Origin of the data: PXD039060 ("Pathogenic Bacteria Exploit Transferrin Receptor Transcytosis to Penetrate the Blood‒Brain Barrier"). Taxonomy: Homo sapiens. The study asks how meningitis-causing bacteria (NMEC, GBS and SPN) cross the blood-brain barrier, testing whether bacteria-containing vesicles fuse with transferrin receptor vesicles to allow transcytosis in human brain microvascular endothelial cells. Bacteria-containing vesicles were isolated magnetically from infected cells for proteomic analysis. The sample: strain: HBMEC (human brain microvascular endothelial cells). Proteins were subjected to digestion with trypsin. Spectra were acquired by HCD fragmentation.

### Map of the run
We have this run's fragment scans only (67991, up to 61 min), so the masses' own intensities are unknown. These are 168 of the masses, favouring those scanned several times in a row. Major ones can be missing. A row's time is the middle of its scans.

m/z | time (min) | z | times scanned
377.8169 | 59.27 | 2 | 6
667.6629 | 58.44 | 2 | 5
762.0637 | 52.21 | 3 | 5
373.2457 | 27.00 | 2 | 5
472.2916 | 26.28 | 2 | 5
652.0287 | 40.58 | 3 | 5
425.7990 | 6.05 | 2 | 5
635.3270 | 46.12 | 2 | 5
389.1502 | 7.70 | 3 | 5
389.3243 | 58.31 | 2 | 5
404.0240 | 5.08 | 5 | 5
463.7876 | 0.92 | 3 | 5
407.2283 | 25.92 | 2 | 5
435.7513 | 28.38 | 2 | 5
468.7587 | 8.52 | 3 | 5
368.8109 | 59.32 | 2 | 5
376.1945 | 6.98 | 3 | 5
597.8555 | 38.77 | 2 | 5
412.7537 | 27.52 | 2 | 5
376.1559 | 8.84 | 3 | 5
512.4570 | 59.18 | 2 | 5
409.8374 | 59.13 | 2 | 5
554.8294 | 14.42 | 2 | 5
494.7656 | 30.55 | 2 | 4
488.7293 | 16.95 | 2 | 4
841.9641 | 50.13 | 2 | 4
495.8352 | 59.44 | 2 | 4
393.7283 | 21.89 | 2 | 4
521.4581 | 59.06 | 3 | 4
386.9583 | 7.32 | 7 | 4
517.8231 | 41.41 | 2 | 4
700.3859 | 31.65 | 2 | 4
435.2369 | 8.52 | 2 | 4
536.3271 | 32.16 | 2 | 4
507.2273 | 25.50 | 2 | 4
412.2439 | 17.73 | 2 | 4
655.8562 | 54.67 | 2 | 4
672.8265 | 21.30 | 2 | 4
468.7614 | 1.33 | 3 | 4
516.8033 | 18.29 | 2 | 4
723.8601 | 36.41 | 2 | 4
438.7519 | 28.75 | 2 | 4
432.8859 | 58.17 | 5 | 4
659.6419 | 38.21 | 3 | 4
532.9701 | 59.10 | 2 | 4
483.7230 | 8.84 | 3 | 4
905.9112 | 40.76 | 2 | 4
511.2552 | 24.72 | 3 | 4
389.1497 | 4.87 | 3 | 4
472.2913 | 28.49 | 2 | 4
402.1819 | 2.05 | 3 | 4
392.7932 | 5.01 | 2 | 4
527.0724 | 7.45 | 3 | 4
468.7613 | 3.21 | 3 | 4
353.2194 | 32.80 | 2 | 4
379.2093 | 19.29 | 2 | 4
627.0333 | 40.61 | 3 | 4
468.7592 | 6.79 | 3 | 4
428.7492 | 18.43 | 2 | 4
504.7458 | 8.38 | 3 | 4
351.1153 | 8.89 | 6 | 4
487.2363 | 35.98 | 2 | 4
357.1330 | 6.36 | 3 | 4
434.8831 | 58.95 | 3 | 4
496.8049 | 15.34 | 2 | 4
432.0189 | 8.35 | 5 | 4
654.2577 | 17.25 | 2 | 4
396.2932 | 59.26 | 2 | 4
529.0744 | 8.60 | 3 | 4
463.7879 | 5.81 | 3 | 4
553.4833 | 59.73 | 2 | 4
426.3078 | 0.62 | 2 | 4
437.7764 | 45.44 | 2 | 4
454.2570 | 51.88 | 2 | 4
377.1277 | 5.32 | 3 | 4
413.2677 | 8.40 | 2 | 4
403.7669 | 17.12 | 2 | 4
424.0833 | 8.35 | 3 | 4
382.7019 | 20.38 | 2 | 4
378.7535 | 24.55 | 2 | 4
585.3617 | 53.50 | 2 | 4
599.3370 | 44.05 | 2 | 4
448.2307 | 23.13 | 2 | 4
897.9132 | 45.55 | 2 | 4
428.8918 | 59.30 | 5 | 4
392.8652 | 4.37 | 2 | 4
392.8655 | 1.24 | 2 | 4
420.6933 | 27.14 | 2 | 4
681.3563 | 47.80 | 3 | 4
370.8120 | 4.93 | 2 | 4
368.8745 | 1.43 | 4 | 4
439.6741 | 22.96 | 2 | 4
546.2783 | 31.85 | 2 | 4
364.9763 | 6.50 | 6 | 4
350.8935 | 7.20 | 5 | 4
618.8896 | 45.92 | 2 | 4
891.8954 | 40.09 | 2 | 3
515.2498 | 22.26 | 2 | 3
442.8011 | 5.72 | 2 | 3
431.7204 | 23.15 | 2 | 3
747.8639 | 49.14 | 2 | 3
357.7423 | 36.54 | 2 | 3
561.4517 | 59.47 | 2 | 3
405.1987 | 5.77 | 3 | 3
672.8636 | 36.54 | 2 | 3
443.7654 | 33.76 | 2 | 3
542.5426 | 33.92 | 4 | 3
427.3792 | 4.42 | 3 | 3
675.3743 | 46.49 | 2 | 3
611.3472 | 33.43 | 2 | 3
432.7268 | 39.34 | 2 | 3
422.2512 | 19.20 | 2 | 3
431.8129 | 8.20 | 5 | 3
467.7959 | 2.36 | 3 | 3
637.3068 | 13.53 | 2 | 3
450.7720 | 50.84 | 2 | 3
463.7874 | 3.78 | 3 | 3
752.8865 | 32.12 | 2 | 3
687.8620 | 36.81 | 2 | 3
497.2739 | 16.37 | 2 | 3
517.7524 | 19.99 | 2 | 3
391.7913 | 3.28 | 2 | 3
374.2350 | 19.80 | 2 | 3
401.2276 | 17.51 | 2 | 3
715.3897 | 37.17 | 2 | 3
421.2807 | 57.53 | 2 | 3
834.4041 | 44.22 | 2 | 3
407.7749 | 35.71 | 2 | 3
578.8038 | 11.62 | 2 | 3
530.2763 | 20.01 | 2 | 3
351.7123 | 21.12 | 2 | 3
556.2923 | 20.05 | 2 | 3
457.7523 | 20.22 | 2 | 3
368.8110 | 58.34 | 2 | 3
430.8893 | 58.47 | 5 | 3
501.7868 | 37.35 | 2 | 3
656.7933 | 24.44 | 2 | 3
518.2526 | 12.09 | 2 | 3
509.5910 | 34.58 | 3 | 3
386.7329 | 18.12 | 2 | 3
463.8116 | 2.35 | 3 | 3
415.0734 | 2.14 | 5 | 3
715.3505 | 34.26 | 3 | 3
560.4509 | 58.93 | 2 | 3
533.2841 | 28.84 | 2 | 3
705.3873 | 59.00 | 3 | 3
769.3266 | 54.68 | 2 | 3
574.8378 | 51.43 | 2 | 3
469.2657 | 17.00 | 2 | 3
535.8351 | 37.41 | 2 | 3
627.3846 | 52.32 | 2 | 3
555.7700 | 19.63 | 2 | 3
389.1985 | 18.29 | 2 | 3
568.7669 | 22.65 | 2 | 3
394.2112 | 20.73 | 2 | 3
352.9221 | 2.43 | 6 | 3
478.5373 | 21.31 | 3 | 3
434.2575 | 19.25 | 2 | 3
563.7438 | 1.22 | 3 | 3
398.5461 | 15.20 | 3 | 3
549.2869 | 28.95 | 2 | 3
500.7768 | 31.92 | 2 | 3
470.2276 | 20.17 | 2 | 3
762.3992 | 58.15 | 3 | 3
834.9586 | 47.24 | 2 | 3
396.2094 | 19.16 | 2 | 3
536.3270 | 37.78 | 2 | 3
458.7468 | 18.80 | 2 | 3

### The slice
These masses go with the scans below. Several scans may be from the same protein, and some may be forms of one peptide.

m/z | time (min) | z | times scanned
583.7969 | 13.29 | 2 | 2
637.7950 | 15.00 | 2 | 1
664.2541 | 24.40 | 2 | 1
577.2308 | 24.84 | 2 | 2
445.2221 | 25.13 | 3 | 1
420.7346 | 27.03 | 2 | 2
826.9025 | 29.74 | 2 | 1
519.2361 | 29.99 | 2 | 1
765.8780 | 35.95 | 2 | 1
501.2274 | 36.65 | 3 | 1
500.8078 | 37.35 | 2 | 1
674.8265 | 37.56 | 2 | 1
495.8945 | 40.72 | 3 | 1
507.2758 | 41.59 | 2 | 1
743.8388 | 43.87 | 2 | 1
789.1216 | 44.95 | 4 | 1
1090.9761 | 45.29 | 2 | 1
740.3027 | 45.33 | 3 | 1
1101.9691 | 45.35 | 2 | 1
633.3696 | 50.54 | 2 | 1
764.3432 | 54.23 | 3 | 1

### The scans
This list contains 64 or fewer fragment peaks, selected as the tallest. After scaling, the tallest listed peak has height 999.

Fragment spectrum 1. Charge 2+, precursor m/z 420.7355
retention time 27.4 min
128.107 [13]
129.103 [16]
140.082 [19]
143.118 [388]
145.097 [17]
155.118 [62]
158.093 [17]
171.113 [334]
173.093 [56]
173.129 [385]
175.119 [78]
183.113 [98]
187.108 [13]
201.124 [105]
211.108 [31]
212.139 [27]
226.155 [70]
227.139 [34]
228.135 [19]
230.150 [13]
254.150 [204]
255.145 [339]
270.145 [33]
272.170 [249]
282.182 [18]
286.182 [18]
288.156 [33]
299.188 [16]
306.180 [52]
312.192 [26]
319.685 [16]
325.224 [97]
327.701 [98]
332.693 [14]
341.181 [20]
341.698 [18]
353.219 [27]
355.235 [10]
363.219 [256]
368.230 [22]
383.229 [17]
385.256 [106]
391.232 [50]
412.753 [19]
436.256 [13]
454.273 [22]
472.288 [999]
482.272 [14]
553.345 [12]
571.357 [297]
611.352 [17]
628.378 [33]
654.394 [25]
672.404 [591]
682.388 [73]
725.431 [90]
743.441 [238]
What each peak is: y2-NH3 at 255.145, y2 at 272.170, y3 at 385.256, y1 at 175.119, b2 at 226.155, y3-NH3 at 368.230, b3 at 341.181, y1-NH3 at 158.093, y4-H2O at 482.272
Candidates, best first:
- KPDDIPR 80%
- none of these 20%

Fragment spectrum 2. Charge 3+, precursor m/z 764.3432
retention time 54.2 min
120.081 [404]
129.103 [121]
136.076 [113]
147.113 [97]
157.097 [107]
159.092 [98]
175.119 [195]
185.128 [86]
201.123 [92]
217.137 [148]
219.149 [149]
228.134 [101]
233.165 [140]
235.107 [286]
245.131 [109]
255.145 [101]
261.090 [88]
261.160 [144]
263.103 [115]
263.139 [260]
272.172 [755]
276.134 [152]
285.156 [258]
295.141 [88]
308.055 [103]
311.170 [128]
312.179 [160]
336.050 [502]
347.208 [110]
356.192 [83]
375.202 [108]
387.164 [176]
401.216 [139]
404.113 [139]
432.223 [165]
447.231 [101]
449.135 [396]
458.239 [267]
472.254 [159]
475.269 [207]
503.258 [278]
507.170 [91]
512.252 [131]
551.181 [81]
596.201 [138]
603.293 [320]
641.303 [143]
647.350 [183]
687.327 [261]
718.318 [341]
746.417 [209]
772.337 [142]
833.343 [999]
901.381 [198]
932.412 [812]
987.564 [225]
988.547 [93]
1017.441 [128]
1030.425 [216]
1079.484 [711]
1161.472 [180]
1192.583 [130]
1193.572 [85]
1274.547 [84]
What each peak is: b7 at 833.343, immonium F at 120.081, b6 at 718.318, a3 at 285.156, y8 at 1030.425, y7 at 901.381, y1 at 175.119, y9 at 1161.472, y2 at 312.179, y5 at 641.303, y6 at 772.337, y4 at 512.252, b9 at 1017.441, a2 at 157.097, b3-H2O at 295.141, y10 at 1274.547
Candidates, best first:
- PSQFEEDLALMEEMEAEHR 99%

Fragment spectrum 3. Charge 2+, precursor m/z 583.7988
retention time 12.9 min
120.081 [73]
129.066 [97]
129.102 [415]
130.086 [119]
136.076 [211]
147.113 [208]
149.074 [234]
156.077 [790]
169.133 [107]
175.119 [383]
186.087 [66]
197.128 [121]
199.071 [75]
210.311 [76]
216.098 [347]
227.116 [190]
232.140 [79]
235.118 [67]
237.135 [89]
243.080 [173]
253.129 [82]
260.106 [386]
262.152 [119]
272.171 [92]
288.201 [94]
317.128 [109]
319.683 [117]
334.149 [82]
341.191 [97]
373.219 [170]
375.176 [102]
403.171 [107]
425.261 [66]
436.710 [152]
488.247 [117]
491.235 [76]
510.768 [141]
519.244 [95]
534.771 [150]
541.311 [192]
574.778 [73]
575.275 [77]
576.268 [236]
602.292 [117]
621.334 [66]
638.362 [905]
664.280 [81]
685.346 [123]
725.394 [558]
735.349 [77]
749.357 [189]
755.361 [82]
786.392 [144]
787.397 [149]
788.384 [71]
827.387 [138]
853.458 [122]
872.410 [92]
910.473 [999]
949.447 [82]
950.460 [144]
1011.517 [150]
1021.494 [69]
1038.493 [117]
What each peak is: y1 at 156.077, y2 at 227.116, b10 at 1011.517, b8 at 827.387, y10 at 1038.493, y7 at 755.361, precursor-NH3^2 at 575.275, y9^2 at 491.235, precursor-H2O^2 at 574.778
Candidates, best first:
- KGPEDTAQLAH 80%
- none of these 20%

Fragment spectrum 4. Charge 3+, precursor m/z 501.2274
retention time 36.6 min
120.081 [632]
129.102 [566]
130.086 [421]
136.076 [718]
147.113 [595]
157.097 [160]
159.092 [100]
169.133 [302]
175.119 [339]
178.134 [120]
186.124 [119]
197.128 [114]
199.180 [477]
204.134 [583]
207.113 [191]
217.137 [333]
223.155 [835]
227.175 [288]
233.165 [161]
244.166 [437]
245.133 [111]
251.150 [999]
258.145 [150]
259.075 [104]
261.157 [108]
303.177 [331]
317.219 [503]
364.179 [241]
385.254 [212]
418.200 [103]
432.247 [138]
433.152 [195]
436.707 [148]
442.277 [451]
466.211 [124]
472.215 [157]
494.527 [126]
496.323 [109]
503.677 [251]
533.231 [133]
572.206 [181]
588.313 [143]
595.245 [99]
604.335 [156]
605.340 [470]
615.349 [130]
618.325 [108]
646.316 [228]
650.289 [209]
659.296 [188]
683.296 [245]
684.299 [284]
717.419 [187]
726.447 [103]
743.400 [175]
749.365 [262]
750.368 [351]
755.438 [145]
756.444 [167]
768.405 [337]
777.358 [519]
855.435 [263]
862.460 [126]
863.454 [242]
What each peak is: immonium Y at 136.076, immonium F at 120.081, y1 at 147.113, y1-H2O at 129.102, y1-NH3 at 130.086, y10-H2O^2 at 650.289, y10^2 at 659.296, b9^2 at 572.206, a2 at 157.097, y11^3 at 472.215, y4 at 496.323
Candidates, best first:
- SPYQEFTDHLVK plus a calcium ion in place of two protons (+37.947 Da), site not determined 40%
- none of these 60%

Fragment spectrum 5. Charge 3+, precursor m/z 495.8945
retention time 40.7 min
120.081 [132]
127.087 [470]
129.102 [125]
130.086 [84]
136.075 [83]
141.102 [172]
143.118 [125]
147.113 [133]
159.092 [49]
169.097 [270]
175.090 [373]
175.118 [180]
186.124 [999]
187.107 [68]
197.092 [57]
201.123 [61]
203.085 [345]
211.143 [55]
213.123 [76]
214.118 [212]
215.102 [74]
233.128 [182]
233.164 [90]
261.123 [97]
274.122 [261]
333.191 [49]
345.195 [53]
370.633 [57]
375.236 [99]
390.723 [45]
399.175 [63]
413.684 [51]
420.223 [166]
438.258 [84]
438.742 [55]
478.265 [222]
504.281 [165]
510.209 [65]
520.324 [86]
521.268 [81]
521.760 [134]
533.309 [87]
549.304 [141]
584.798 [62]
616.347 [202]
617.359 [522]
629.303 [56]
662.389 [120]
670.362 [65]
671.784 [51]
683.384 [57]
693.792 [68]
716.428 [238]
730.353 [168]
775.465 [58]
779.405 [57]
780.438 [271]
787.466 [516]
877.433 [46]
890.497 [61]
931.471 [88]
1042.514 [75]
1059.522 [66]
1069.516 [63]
What each peak is: no assignments
Candidates, best first: unknown

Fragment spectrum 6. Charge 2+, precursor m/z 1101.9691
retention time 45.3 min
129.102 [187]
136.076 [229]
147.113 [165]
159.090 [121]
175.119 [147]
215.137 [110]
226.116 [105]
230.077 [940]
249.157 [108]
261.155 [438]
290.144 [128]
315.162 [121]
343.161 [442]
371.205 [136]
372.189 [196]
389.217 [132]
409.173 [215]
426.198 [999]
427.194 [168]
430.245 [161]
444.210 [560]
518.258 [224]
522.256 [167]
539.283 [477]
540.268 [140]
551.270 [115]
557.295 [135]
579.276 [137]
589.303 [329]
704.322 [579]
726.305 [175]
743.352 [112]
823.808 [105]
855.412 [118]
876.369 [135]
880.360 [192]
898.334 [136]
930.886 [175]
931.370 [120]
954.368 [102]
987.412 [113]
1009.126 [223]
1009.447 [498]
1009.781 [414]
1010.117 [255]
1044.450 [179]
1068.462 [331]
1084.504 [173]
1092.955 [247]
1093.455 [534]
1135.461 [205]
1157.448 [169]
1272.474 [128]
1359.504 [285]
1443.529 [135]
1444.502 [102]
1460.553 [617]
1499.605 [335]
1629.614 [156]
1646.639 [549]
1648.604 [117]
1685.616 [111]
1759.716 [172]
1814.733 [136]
What each peak is: b4-H2O at 426.198, b2 at 230.077, y13 at 1460.553, y6 at 704.322, b4 at 444.210, y14 at 1646.639, precursor-NH3^2 at 1093.455, b5-H2O at 539.283, b3 at 343.161, y2 at 261.155, b13 at 1499.605, b9 at 1068.462, y12 at 1359.504, precursor-H2O^2 at 1092.955, y4 at 518.258, y10 at 1135.461, y3-NH3 at 372.189, y15^2 at 880.360, y1-H2O at 129.102, y18^2 at 1044.450, y16^2 at 930.886, y15 at 1759.716, y1 at 147.113, y14-NH3 at 1629.614, b5-NH3 at 540.268, b16 at 1814.733, y3-H2O at 371.205, y8 at 876.369, y13-NH3 at 1443.529, b5 at 557.295, y3 at 389.217, y11 at 1272.474, immonium W at 159.090, a3 at 315.162, LT internal at 215.137
Candidates, best first:
- DNLTLWTSDMQGDGEEQNK with a sodium ion in place of a proton (+21.982 Da) (unlocalised) 90%

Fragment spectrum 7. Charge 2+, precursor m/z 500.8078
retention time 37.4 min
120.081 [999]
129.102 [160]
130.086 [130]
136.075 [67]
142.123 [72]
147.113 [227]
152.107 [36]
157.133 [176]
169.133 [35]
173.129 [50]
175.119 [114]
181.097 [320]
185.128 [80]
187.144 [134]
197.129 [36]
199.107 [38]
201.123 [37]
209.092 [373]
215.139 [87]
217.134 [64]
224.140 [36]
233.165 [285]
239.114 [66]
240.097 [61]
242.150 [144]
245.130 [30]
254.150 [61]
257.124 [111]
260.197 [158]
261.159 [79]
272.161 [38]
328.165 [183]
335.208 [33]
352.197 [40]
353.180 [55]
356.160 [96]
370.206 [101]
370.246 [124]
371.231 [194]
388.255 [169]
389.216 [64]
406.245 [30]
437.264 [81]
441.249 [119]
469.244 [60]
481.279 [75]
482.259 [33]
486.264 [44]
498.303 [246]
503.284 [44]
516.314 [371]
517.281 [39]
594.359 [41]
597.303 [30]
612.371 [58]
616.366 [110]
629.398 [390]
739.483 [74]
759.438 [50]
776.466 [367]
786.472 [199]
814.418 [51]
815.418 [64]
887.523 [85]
What each peak is: y1 at 147.113, y7 at 786.472, y1-H2O at 129.102, a2 at 187.144, y1-NH3 at 130.086, y5 at 616.366, b2 at 215.139, y8 at 887.523, b3-H2O at 254.150, y4 at 503.284, b3 at 272.161, b2-H2O at 197.129
Candidates, best first:
- LTGILQEVK 90%

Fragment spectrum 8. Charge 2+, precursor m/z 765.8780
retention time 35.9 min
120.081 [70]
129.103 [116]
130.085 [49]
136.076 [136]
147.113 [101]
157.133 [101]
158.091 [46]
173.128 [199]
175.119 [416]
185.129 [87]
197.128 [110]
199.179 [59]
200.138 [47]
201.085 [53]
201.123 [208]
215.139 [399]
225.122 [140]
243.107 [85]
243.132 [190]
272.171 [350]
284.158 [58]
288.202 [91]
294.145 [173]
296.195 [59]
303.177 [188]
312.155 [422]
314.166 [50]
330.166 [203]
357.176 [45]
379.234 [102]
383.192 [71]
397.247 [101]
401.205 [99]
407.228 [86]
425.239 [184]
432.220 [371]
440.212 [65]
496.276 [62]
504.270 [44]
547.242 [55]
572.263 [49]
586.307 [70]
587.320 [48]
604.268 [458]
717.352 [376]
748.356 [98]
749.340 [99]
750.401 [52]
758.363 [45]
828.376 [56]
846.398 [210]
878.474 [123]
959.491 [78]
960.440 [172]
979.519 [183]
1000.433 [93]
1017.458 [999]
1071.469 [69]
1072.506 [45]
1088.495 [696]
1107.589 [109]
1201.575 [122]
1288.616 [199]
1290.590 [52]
What each peak is: y10 at 1017.458, y11 at 1088.495, y6 at 604.268, b3-H2O at 312.155, y1 at 175.119, a2 at 215.139, y7 at 717.352, y4 at 432.220, y8 at 846.398, LS internal at 201.123, b3 at 330.166, y13 at 1288.616, LS-CO internal at 173.128, b2 at 243.132, y3 at 303.177, b4-H2O at 425.239, y9 at 960.440, b2-H2O at 225.122, y12 at 1201.575, LA-CO internal at 157.133, y10-NH3 at 1000.433, LA internal at 185.129, AGN internal at 243.107, y11-NH3 at 1071.469, b5-H2O at 496.276, y8-H2O at 828.376, y5 at 547.242, y1-NH3 at 158.091, NEL internal at 357.176
Candidates, best first:
- ELSLAGNELGDEGAR 99%

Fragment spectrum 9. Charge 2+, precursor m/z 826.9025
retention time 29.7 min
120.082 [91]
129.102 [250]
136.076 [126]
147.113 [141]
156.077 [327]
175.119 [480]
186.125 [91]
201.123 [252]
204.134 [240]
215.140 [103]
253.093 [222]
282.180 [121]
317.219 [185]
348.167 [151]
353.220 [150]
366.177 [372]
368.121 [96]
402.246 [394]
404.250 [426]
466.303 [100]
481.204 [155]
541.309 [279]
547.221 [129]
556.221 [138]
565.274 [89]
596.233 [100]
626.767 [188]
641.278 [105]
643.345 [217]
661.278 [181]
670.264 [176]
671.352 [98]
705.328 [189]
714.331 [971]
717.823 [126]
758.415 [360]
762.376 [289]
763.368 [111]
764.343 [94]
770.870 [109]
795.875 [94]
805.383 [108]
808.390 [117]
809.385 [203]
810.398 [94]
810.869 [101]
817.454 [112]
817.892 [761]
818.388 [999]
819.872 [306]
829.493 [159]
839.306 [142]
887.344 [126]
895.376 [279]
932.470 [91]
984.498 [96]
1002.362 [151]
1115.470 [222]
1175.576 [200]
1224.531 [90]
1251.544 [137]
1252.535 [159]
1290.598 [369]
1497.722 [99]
What each peak is: no assignments
Candidates, best first: unassigned

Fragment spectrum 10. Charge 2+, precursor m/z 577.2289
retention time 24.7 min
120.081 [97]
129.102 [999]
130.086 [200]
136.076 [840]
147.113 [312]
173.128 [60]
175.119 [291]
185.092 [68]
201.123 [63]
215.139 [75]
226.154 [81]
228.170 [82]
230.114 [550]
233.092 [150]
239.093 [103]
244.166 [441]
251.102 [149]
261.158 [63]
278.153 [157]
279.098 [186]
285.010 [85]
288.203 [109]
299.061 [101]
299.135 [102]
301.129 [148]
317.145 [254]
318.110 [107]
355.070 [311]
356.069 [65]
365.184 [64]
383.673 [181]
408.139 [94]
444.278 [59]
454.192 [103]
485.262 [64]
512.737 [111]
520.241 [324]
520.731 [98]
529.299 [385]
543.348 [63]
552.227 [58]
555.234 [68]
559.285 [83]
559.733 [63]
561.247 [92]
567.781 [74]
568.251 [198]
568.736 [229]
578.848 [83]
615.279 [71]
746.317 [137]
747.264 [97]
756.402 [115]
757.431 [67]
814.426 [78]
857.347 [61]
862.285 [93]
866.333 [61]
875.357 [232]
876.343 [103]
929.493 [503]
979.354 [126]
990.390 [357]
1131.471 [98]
What each peak is: y1-H2O at 129.102, immonium Y at 136.076, y8 at 990.390, y1 at 147.113, y7 at 875.357, y1-NH3 at 130.086, b2 at 279.098, y2 at 278.153, a2 at 251.102, y6 at 746.317, y5-H2O^2 at 299.135, b3 at 408.139, y5 at 615.279, y3 at 365.184, y7-H2O at 857.347
Candidates, best first:
- YDEMVESMK + a sodium ion in place of a proton (+21.982 Da) (site open) 90%

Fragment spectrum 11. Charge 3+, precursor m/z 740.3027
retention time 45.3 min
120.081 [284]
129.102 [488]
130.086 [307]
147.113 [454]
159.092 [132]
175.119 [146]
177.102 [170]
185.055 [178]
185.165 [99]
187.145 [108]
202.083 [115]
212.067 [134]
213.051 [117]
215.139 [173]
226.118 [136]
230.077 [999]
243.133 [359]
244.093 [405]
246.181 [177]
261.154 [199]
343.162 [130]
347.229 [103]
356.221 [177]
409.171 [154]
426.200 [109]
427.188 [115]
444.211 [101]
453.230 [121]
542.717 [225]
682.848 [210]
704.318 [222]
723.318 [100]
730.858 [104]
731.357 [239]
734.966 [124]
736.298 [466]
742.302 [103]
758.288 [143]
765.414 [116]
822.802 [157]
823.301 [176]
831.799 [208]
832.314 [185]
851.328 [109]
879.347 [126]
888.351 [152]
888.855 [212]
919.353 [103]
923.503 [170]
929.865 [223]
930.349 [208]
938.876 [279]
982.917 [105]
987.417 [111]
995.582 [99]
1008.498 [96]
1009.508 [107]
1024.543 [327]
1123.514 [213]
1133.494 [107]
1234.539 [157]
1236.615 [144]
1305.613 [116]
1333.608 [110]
What each peak is: b2 at 230.077, y1-H2O at 129.102, y1 at 147.113, y1-NH3 at 130.086, y16^2 at 938.876, y16-H2O^2 at 929.865, y6 at 704.318, y15^2 iso1 at 888.855, y16-NH3^2 at 930.349, y14^2 at 831.799, y2 at 261.154, y14-NH3^2 at 823.301, y14-H2O^2 at 822.802, y15^2 at 888.351, b2-H2O at 212.067, immonium W at 159.092, b3 at 343.162, y15-H2O^2 at 879.347, b2-NH3 at 213.051, a2 at 202.083, b4-NH3 at 427.188, y9-NH3 at 987.417, b4-H2O at 426.200, b4 at 444.211
Candidates, best first:
- DNLTLWTSDMQGDGEEQNK with a calcium ion in place of two protons (+37.947 Da) (unlocalised) 40%
- none of these 60%

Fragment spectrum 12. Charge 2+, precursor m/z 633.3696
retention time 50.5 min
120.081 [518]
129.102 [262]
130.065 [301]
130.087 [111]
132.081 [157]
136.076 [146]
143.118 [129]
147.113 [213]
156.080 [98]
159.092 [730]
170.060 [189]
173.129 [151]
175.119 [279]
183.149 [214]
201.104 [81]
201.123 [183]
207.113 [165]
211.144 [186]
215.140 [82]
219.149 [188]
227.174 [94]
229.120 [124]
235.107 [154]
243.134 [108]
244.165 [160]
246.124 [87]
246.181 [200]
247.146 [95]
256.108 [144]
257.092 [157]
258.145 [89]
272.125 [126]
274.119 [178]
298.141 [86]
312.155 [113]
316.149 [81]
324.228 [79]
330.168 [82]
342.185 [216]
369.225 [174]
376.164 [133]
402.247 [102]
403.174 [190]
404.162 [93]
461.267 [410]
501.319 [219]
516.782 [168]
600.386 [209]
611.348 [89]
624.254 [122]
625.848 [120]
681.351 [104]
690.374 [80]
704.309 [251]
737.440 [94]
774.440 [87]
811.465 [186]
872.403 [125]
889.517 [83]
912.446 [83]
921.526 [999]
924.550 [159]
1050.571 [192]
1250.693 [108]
What each peak is: y1-H2O at 129.102, b3 at 342.185, y1 at 147.113, y2 at 246.181, y7 at 811.465, y8 at 924.550, y1-NH3 at 130.087, y5 at 611.348, b7-H2O at 774.440, a2 at 201.104
Candidates, best first:
- MPLLSLHLDVK 90%

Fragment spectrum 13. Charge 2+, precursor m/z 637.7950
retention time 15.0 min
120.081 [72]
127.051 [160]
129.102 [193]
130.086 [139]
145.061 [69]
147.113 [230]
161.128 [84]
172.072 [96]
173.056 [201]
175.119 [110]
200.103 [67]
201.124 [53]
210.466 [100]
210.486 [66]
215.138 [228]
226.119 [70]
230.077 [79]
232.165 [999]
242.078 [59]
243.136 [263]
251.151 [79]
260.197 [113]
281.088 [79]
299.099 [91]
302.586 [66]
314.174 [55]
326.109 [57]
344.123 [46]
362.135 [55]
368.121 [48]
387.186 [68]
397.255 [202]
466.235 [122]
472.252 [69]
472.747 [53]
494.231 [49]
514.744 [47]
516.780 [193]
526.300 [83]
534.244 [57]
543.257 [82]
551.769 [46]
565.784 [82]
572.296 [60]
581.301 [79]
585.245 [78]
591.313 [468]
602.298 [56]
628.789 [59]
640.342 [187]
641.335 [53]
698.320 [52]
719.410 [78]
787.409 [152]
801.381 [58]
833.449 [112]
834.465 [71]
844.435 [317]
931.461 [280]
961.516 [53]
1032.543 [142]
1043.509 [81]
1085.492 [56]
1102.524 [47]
What each peak is: y7 at 844.435, y8 at 931.461, y1 at 147.113, y3 at 397.255, b2 at 173.056, y1-H2O at 129.102, y5 at 640.342, y6 at 787.409, y1-NH3 at 130.086, y8^2 at 466.235, y2 at 260.197, y4 at 526.300, y10-NH3^2 at 543.257, b3 at 230.077, immonium F at 120.081, a2 at 145.061, precursor-H2O^2 at 628.789, b4-H2O at 326.109, y10-NH3 at 1085.492, y10 at 1102.524, y9-NH3^2 at 514.744, y10^2 at 551.769, b4 at 344.123
Candidates, best first:
- GDGNSGFNEHLK 99%

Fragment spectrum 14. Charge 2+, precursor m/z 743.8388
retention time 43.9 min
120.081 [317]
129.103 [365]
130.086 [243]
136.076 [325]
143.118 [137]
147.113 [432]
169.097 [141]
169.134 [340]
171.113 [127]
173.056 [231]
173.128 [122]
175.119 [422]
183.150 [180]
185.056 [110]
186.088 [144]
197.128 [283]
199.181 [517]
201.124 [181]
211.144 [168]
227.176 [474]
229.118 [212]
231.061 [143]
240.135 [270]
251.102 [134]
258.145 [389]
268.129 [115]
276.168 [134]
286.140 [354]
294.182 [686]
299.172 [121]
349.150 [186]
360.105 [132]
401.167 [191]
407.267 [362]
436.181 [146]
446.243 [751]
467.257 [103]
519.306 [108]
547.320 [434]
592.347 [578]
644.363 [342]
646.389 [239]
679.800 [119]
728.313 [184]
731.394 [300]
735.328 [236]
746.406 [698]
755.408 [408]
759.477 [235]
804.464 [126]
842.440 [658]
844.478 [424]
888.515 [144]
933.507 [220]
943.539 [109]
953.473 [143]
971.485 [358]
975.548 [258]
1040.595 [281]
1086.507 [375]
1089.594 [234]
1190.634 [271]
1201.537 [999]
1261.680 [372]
What each peak is: y10 at 1201.537, GQIF internal at 446.243, y2 at 294.182, y7 at 842.440, y5 at 592.347, y1 at 147.113, y6 at 755.408, a3 at 258.145, y9 at 1086.507, y1-H2O at 129.103, y3 at 407.267, y8 at 971.485, b3 at 286.140, immonium Y at 136.076, immonium F at 120.081, y1-NH3 at 130.086, precursor-NH3^2 at 735.328, b2 at 173.056, b4 at 401.167, YGQ internal at 349.150, SYGQ internal at 436.181, y8-H2O at 953.473, y2-H2O at 276.168, DDE internal at 360.105, GQI internal at 299.172, b3-H2O at 268.129
Candidates, best first:
- DGIDDESYGQIFK 99%

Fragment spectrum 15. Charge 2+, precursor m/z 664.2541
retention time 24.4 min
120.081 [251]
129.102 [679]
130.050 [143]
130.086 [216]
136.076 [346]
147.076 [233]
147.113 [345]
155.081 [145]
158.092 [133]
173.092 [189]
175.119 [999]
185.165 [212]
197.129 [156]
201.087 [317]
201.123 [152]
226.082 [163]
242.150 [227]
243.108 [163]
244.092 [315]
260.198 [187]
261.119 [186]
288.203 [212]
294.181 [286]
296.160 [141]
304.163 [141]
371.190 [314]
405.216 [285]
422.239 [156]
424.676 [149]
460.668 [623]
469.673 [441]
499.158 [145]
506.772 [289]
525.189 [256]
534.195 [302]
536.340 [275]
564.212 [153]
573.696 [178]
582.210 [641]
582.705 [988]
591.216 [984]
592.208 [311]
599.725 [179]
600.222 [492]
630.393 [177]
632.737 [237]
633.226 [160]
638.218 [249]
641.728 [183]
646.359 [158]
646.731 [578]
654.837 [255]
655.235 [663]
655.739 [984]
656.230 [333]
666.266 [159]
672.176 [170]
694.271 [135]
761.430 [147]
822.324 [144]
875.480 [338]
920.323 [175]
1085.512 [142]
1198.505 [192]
What each peak is: precursor-NH3^2 at 655.739, precursor-H2O^2 at 655.235, b2 at 201.087, y2-NH3 at 244.092, y1 at 147.076, a2 at 173.092, y2 at 261.119, b8-H2O at 920.323, y2-H2O at 243.108, y1-NH3 at 130.050, b3-H2O at 296.160, b6 at 694.271
Candidates, best first:
- EALQDVEDENQ + a calcium ion in place of two protons (+37.947 Da) (site open) 40%
- none of these 60%

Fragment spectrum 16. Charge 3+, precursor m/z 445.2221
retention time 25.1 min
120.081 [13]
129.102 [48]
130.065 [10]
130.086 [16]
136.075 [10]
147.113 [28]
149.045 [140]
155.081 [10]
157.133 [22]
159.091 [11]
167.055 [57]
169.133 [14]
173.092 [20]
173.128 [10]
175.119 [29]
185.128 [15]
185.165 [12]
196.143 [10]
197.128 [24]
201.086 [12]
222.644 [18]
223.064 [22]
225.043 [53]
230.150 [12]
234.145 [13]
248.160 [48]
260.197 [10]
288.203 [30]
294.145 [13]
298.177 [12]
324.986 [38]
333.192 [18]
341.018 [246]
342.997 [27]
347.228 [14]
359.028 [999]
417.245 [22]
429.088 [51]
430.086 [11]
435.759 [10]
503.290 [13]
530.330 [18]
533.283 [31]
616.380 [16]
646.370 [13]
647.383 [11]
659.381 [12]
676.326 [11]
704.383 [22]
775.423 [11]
What each peak is: y2 at 248.160, y1-H2O at 129.102, y1 at 147.113, a2 at 173.092, y4^2 at 222.644, y1-NH3 at 130.086, y3 at 347.228, b2 at 201.086, y2-H2O at 230.150, immonium W at 159.091
Candidates, best first:
- AEDKEWMPVTK 90%

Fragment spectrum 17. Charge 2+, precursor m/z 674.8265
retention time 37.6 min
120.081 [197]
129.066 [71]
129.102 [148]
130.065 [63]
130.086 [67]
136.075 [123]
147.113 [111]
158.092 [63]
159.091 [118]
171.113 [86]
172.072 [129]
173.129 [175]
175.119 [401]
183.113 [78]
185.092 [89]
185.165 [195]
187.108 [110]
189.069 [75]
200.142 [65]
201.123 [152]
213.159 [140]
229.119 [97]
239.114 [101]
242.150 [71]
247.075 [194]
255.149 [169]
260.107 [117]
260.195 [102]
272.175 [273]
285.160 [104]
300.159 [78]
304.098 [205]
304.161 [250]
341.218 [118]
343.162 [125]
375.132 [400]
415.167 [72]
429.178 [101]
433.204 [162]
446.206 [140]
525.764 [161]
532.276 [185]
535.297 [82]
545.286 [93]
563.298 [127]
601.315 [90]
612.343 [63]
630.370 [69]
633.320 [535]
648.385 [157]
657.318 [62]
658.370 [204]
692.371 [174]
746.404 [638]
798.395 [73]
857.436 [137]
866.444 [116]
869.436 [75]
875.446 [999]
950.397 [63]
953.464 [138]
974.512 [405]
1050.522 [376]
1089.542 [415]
What each peak is: y7 at 875.446, y6 at 746.404, y5 at 633.320, y9 at 1089.542, y8 at 974.512, y1 at 175.119, b4 at 375.132, y2 at 304.161, GMD internal at 304.098, MD internal at 247.075, y4 at 532.276, TV-CO internal at 173.129, y3 at 433.204, TV internal at 201.123, y7-H2O at 857.436, b3 at 260.107, VE internal at 229.119, TV-H2O internal at 183.113, GM internal at 189.069, b2 at 129.066, y1-NH3 at 158.092
Candidates, best first:
- AGMDVELTVEER 99%

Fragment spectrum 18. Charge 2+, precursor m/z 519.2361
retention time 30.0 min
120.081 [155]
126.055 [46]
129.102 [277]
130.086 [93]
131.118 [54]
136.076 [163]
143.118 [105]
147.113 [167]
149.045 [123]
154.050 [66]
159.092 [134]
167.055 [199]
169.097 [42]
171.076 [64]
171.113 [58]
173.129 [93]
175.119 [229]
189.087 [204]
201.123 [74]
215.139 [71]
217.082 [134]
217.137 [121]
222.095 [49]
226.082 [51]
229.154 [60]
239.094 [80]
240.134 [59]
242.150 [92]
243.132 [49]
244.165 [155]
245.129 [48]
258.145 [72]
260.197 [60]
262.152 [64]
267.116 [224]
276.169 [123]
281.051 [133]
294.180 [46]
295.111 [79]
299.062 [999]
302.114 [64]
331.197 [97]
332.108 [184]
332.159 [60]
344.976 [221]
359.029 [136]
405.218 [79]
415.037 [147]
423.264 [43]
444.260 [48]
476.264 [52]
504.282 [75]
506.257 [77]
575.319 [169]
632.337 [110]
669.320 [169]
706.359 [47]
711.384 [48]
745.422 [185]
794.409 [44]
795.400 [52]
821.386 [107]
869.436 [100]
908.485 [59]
What each peak is: y1-H2O at 129.102, a2 at 189.087, b3 at 332.108, y5 at 575.319, y1 at 147.113, y2 at 244.165, immonium F at 120.081, b2 at 217.082, y7 at 821.386, y3 at 331.197, y1-NH3 at 130.086, PFS internal at 332.159, y6 at 706.359
Candidates, best first:
- SEDMPFSPK 99%

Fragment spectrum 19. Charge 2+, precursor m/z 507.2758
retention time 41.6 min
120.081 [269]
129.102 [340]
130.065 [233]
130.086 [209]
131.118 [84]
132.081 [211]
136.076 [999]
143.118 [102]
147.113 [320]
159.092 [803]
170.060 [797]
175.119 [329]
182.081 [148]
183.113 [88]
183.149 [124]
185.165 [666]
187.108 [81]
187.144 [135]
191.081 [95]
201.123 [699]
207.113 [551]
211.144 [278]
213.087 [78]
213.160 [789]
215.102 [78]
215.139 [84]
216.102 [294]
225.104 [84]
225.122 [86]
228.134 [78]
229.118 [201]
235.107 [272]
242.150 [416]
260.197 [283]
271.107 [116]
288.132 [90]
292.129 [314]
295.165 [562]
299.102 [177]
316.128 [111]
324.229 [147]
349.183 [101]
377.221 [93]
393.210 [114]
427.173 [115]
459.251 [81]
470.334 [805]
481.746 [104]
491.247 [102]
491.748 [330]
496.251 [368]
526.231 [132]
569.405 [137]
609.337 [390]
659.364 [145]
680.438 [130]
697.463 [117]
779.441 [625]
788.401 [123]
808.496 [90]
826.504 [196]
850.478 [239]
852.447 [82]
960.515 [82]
What each peak is: immonium Y at 136.076, y7 at 779.441, a2 at 207.113, AGL internal at 242.150, y5 at 609.337, y4 at 496.251, y1 at 175.119, b3 at 292.129, b2 at 235.107, immonium F at 120.081, y8 at 850.478, y3 at 349.183
Candidates, best first:
- YAGLLFSSR 99%

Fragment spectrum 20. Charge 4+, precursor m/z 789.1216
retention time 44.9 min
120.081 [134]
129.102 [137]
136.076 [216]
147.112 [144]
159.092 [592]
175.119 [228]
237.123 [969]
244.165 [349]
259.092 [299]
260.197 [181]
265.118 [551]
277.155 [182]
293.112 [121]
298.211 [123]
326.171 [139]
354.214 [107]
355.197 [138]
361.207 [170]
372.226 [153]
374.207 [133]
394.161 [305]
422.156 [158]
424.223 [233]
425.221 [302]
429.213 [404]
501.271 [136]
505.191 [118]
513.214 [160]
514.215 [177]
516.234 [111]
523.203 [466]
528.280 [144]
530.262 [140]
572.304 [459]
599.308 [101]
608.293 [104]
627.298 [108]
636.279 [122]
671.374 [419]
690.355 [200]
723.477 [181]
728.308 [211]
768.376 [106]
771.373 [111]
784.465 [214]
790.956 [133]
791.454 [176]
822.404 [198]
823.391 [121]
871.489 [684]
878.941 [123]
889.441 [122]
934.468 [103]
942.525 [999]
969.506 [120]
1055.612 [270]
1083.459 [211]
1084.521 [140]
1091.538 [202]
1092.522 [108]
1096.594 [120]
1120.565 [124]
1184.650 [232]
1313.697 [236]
What each peak is: immonium W at 159.092, y1 at 175.119, b6 at 728.308, b9 at 1083.459, y19-H2O^2 at 1091.538, y15^2 at 822.404, y16^2 at 878.941, y8 at 969.506, b4 at 516.234, y17-NH3^2 at 934.468
Candidates, best first:
- KEEEPDPEEWQLSGDSTLNTNDLTHLR 90%

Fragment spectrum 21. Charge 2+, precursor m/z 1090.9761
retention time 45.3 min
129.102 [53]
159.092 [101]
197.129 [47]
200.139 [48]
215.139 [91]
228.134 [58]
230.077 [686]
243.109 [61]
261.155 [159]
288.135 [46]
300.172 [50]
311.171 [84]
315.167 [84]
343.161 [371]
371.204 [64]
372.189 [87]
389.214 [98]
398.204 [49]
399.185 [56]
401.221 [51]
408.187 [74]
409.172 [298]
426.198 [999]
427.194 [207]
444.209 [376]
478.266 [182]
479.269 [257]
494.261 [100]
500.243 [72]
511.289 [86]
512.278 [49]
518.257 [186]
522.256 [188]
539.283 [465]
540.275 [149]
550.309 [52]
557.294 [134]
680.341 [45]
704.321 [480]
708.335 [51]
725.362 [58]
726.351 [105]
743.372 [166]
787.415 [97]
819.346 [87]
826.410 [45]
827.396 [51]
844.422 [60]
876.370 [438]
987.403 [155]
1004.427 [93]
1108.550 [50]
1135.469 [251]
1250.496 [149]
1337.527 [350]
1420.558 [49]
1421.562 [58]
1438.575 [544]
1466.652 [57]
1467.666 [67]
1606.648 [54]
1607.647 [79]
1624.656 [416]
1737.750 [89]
Compared with scan 6, the neutral mass is about 21.99 Da lighter. The peaks in common include that scan's b4, b5, y2, y3, y4, y6, y8 and y10. Moved by the same mass: scan 6's y11 to 1250.496, y12 to 1337.527, y13 to 1438.575, y14 to 1624.656, y15 to 1737.750.
What each peak is: b4-H2O at 426.198, b2 at 230.077, y13 at 1438.575, y6 at 704.321, b5-H2O at 539.283, y8 at 876.370, y14 at 1624.656, b4 at 444.209, b3 at 343.161, y12 at 1337.527, y10 at 1135.469, y4 at 518.257, b6 at 743.372, y2 at 261.155, y9-NH3 at 987.403, y11 at 1250.496, b5 at 557.294, b6-NH3 at 726.351, immonium W at 159.092, y3 at 389.214, y9 at 1004.427, LT internal at 215.139, y15 at 1737.750, y7 at 819.346, y3-NH3 at 372.189, a3 at 315.167, y14-H2O iso1 at 1607.647, y4-H2O at 500.243, y3-H2O at 371.204, QN internal at 243.109, b7 at 844.422, b6-H2O at 725.362, y13-H2O iso1 at 1421.562, NL internal at 228.134, y14-H2O at 1606.648, y1-H2O at 129.102, TLW internal at 401.221, b7-NH3 at 827.396, LW internal at 300.172, y13-H2O at 1420.558, NL-CO internal at 200.139, LT-H2O internal at 197.129, WT internal at 288.135, b7-H2O at 826.410
Candidates, best first:
- DNLTLWTSDMQGDGEEQNK 99%

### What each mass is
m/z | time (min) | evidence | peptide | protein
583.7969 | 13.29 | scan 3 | KGPEDTAQLAH (uncertain) | STXBP2, if the peptide is right
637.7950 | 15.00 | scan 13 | GDGNSGFNEHLK | TP53BP1
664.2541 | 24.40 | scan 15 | EALQDVEDENQ and a calcium ion in place of two protons (+37.947 Da), position not fixed by the fragments (only a guess) | YWHAE, if the peptide is right
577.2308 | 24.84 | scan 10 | YDEMVESMK, carrying a sodium ion in place of a proton (+21.982 Da) at an undetermined site | YWHAE
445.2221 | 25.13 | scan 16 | AEDKEWMPVTK | RPS2
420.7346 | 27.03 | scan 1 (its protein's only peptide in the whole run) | KPDDIPR (uncertain) | SLC44A5, if the peptide is right (rests on one peptide)
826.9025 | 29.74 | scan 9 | unlabelled | -
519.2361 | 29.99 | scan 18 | SEDMPFSPK | TP53BP1
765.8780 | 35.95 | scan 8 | ELSLAGNELGDEGAR | RNH1
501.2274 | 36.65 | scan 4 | SPYQEFTDHLVK with a calcium ion in place of two protons (+37.947 Da); the site is not settled (only a guess) | RPS2, if the peptide is right
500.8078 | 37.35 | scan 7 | LTGILQEVK | KIF1C
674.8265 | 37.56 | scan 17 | AGMDVELTVEER | YWHAE
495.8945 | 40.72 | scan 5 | unlabelled | -
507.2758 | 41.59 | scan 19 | YAGLLFSSR | POLD1
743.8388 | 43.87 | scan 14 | DGIDDESYGQIFK | HDAC2
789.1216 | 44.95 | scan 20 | KEEEPDPEEWQLSGDSTLNTNDLTHLR | SP3
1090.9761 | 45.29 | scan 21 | DNLTLWTSDMQGDGEEQNK | YWHAE
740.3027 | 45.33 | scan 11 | DNLTLWTSDMQGDGEEQNK with a calcium ion in place of two protons (+37.947 Da); the site is not settled (only a guess) | YWHAE, if the peptide is right
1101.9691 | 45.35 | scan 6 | DNLTLWTSDMQGDGEEQNK plus a sodium ion in place of a proton (+21.982 Da), site not determined | YWHAE
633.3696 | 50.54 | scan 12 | MPLLSLHLDVK | COMMD8
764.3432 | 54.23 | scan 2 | PSQFEEDLALMEEMEAEHR | POLD1

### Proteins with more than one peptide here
- Scans 2 and 19: 2 peptides of DNA polymerase delta catalytic subunit (POLD1, P28340). These scans cover residues 31-49 and 809-817 of its 1107 residues.
- Scans 6, 10, 17 and 21: 3 peptides of 14-3-3 protein epsilon (YWHAE, P62258). These scans cover residues 20-28, 31-42 and 226-244 of its 255 residues. Scans 11 and 15 may belong here too.
- Scans 13 and 18: 2 peptides of TP53-binding protein 1 (TP53BP1, Q12888). These scans cover residues 74-85 and 259-267 of its 1972 residues.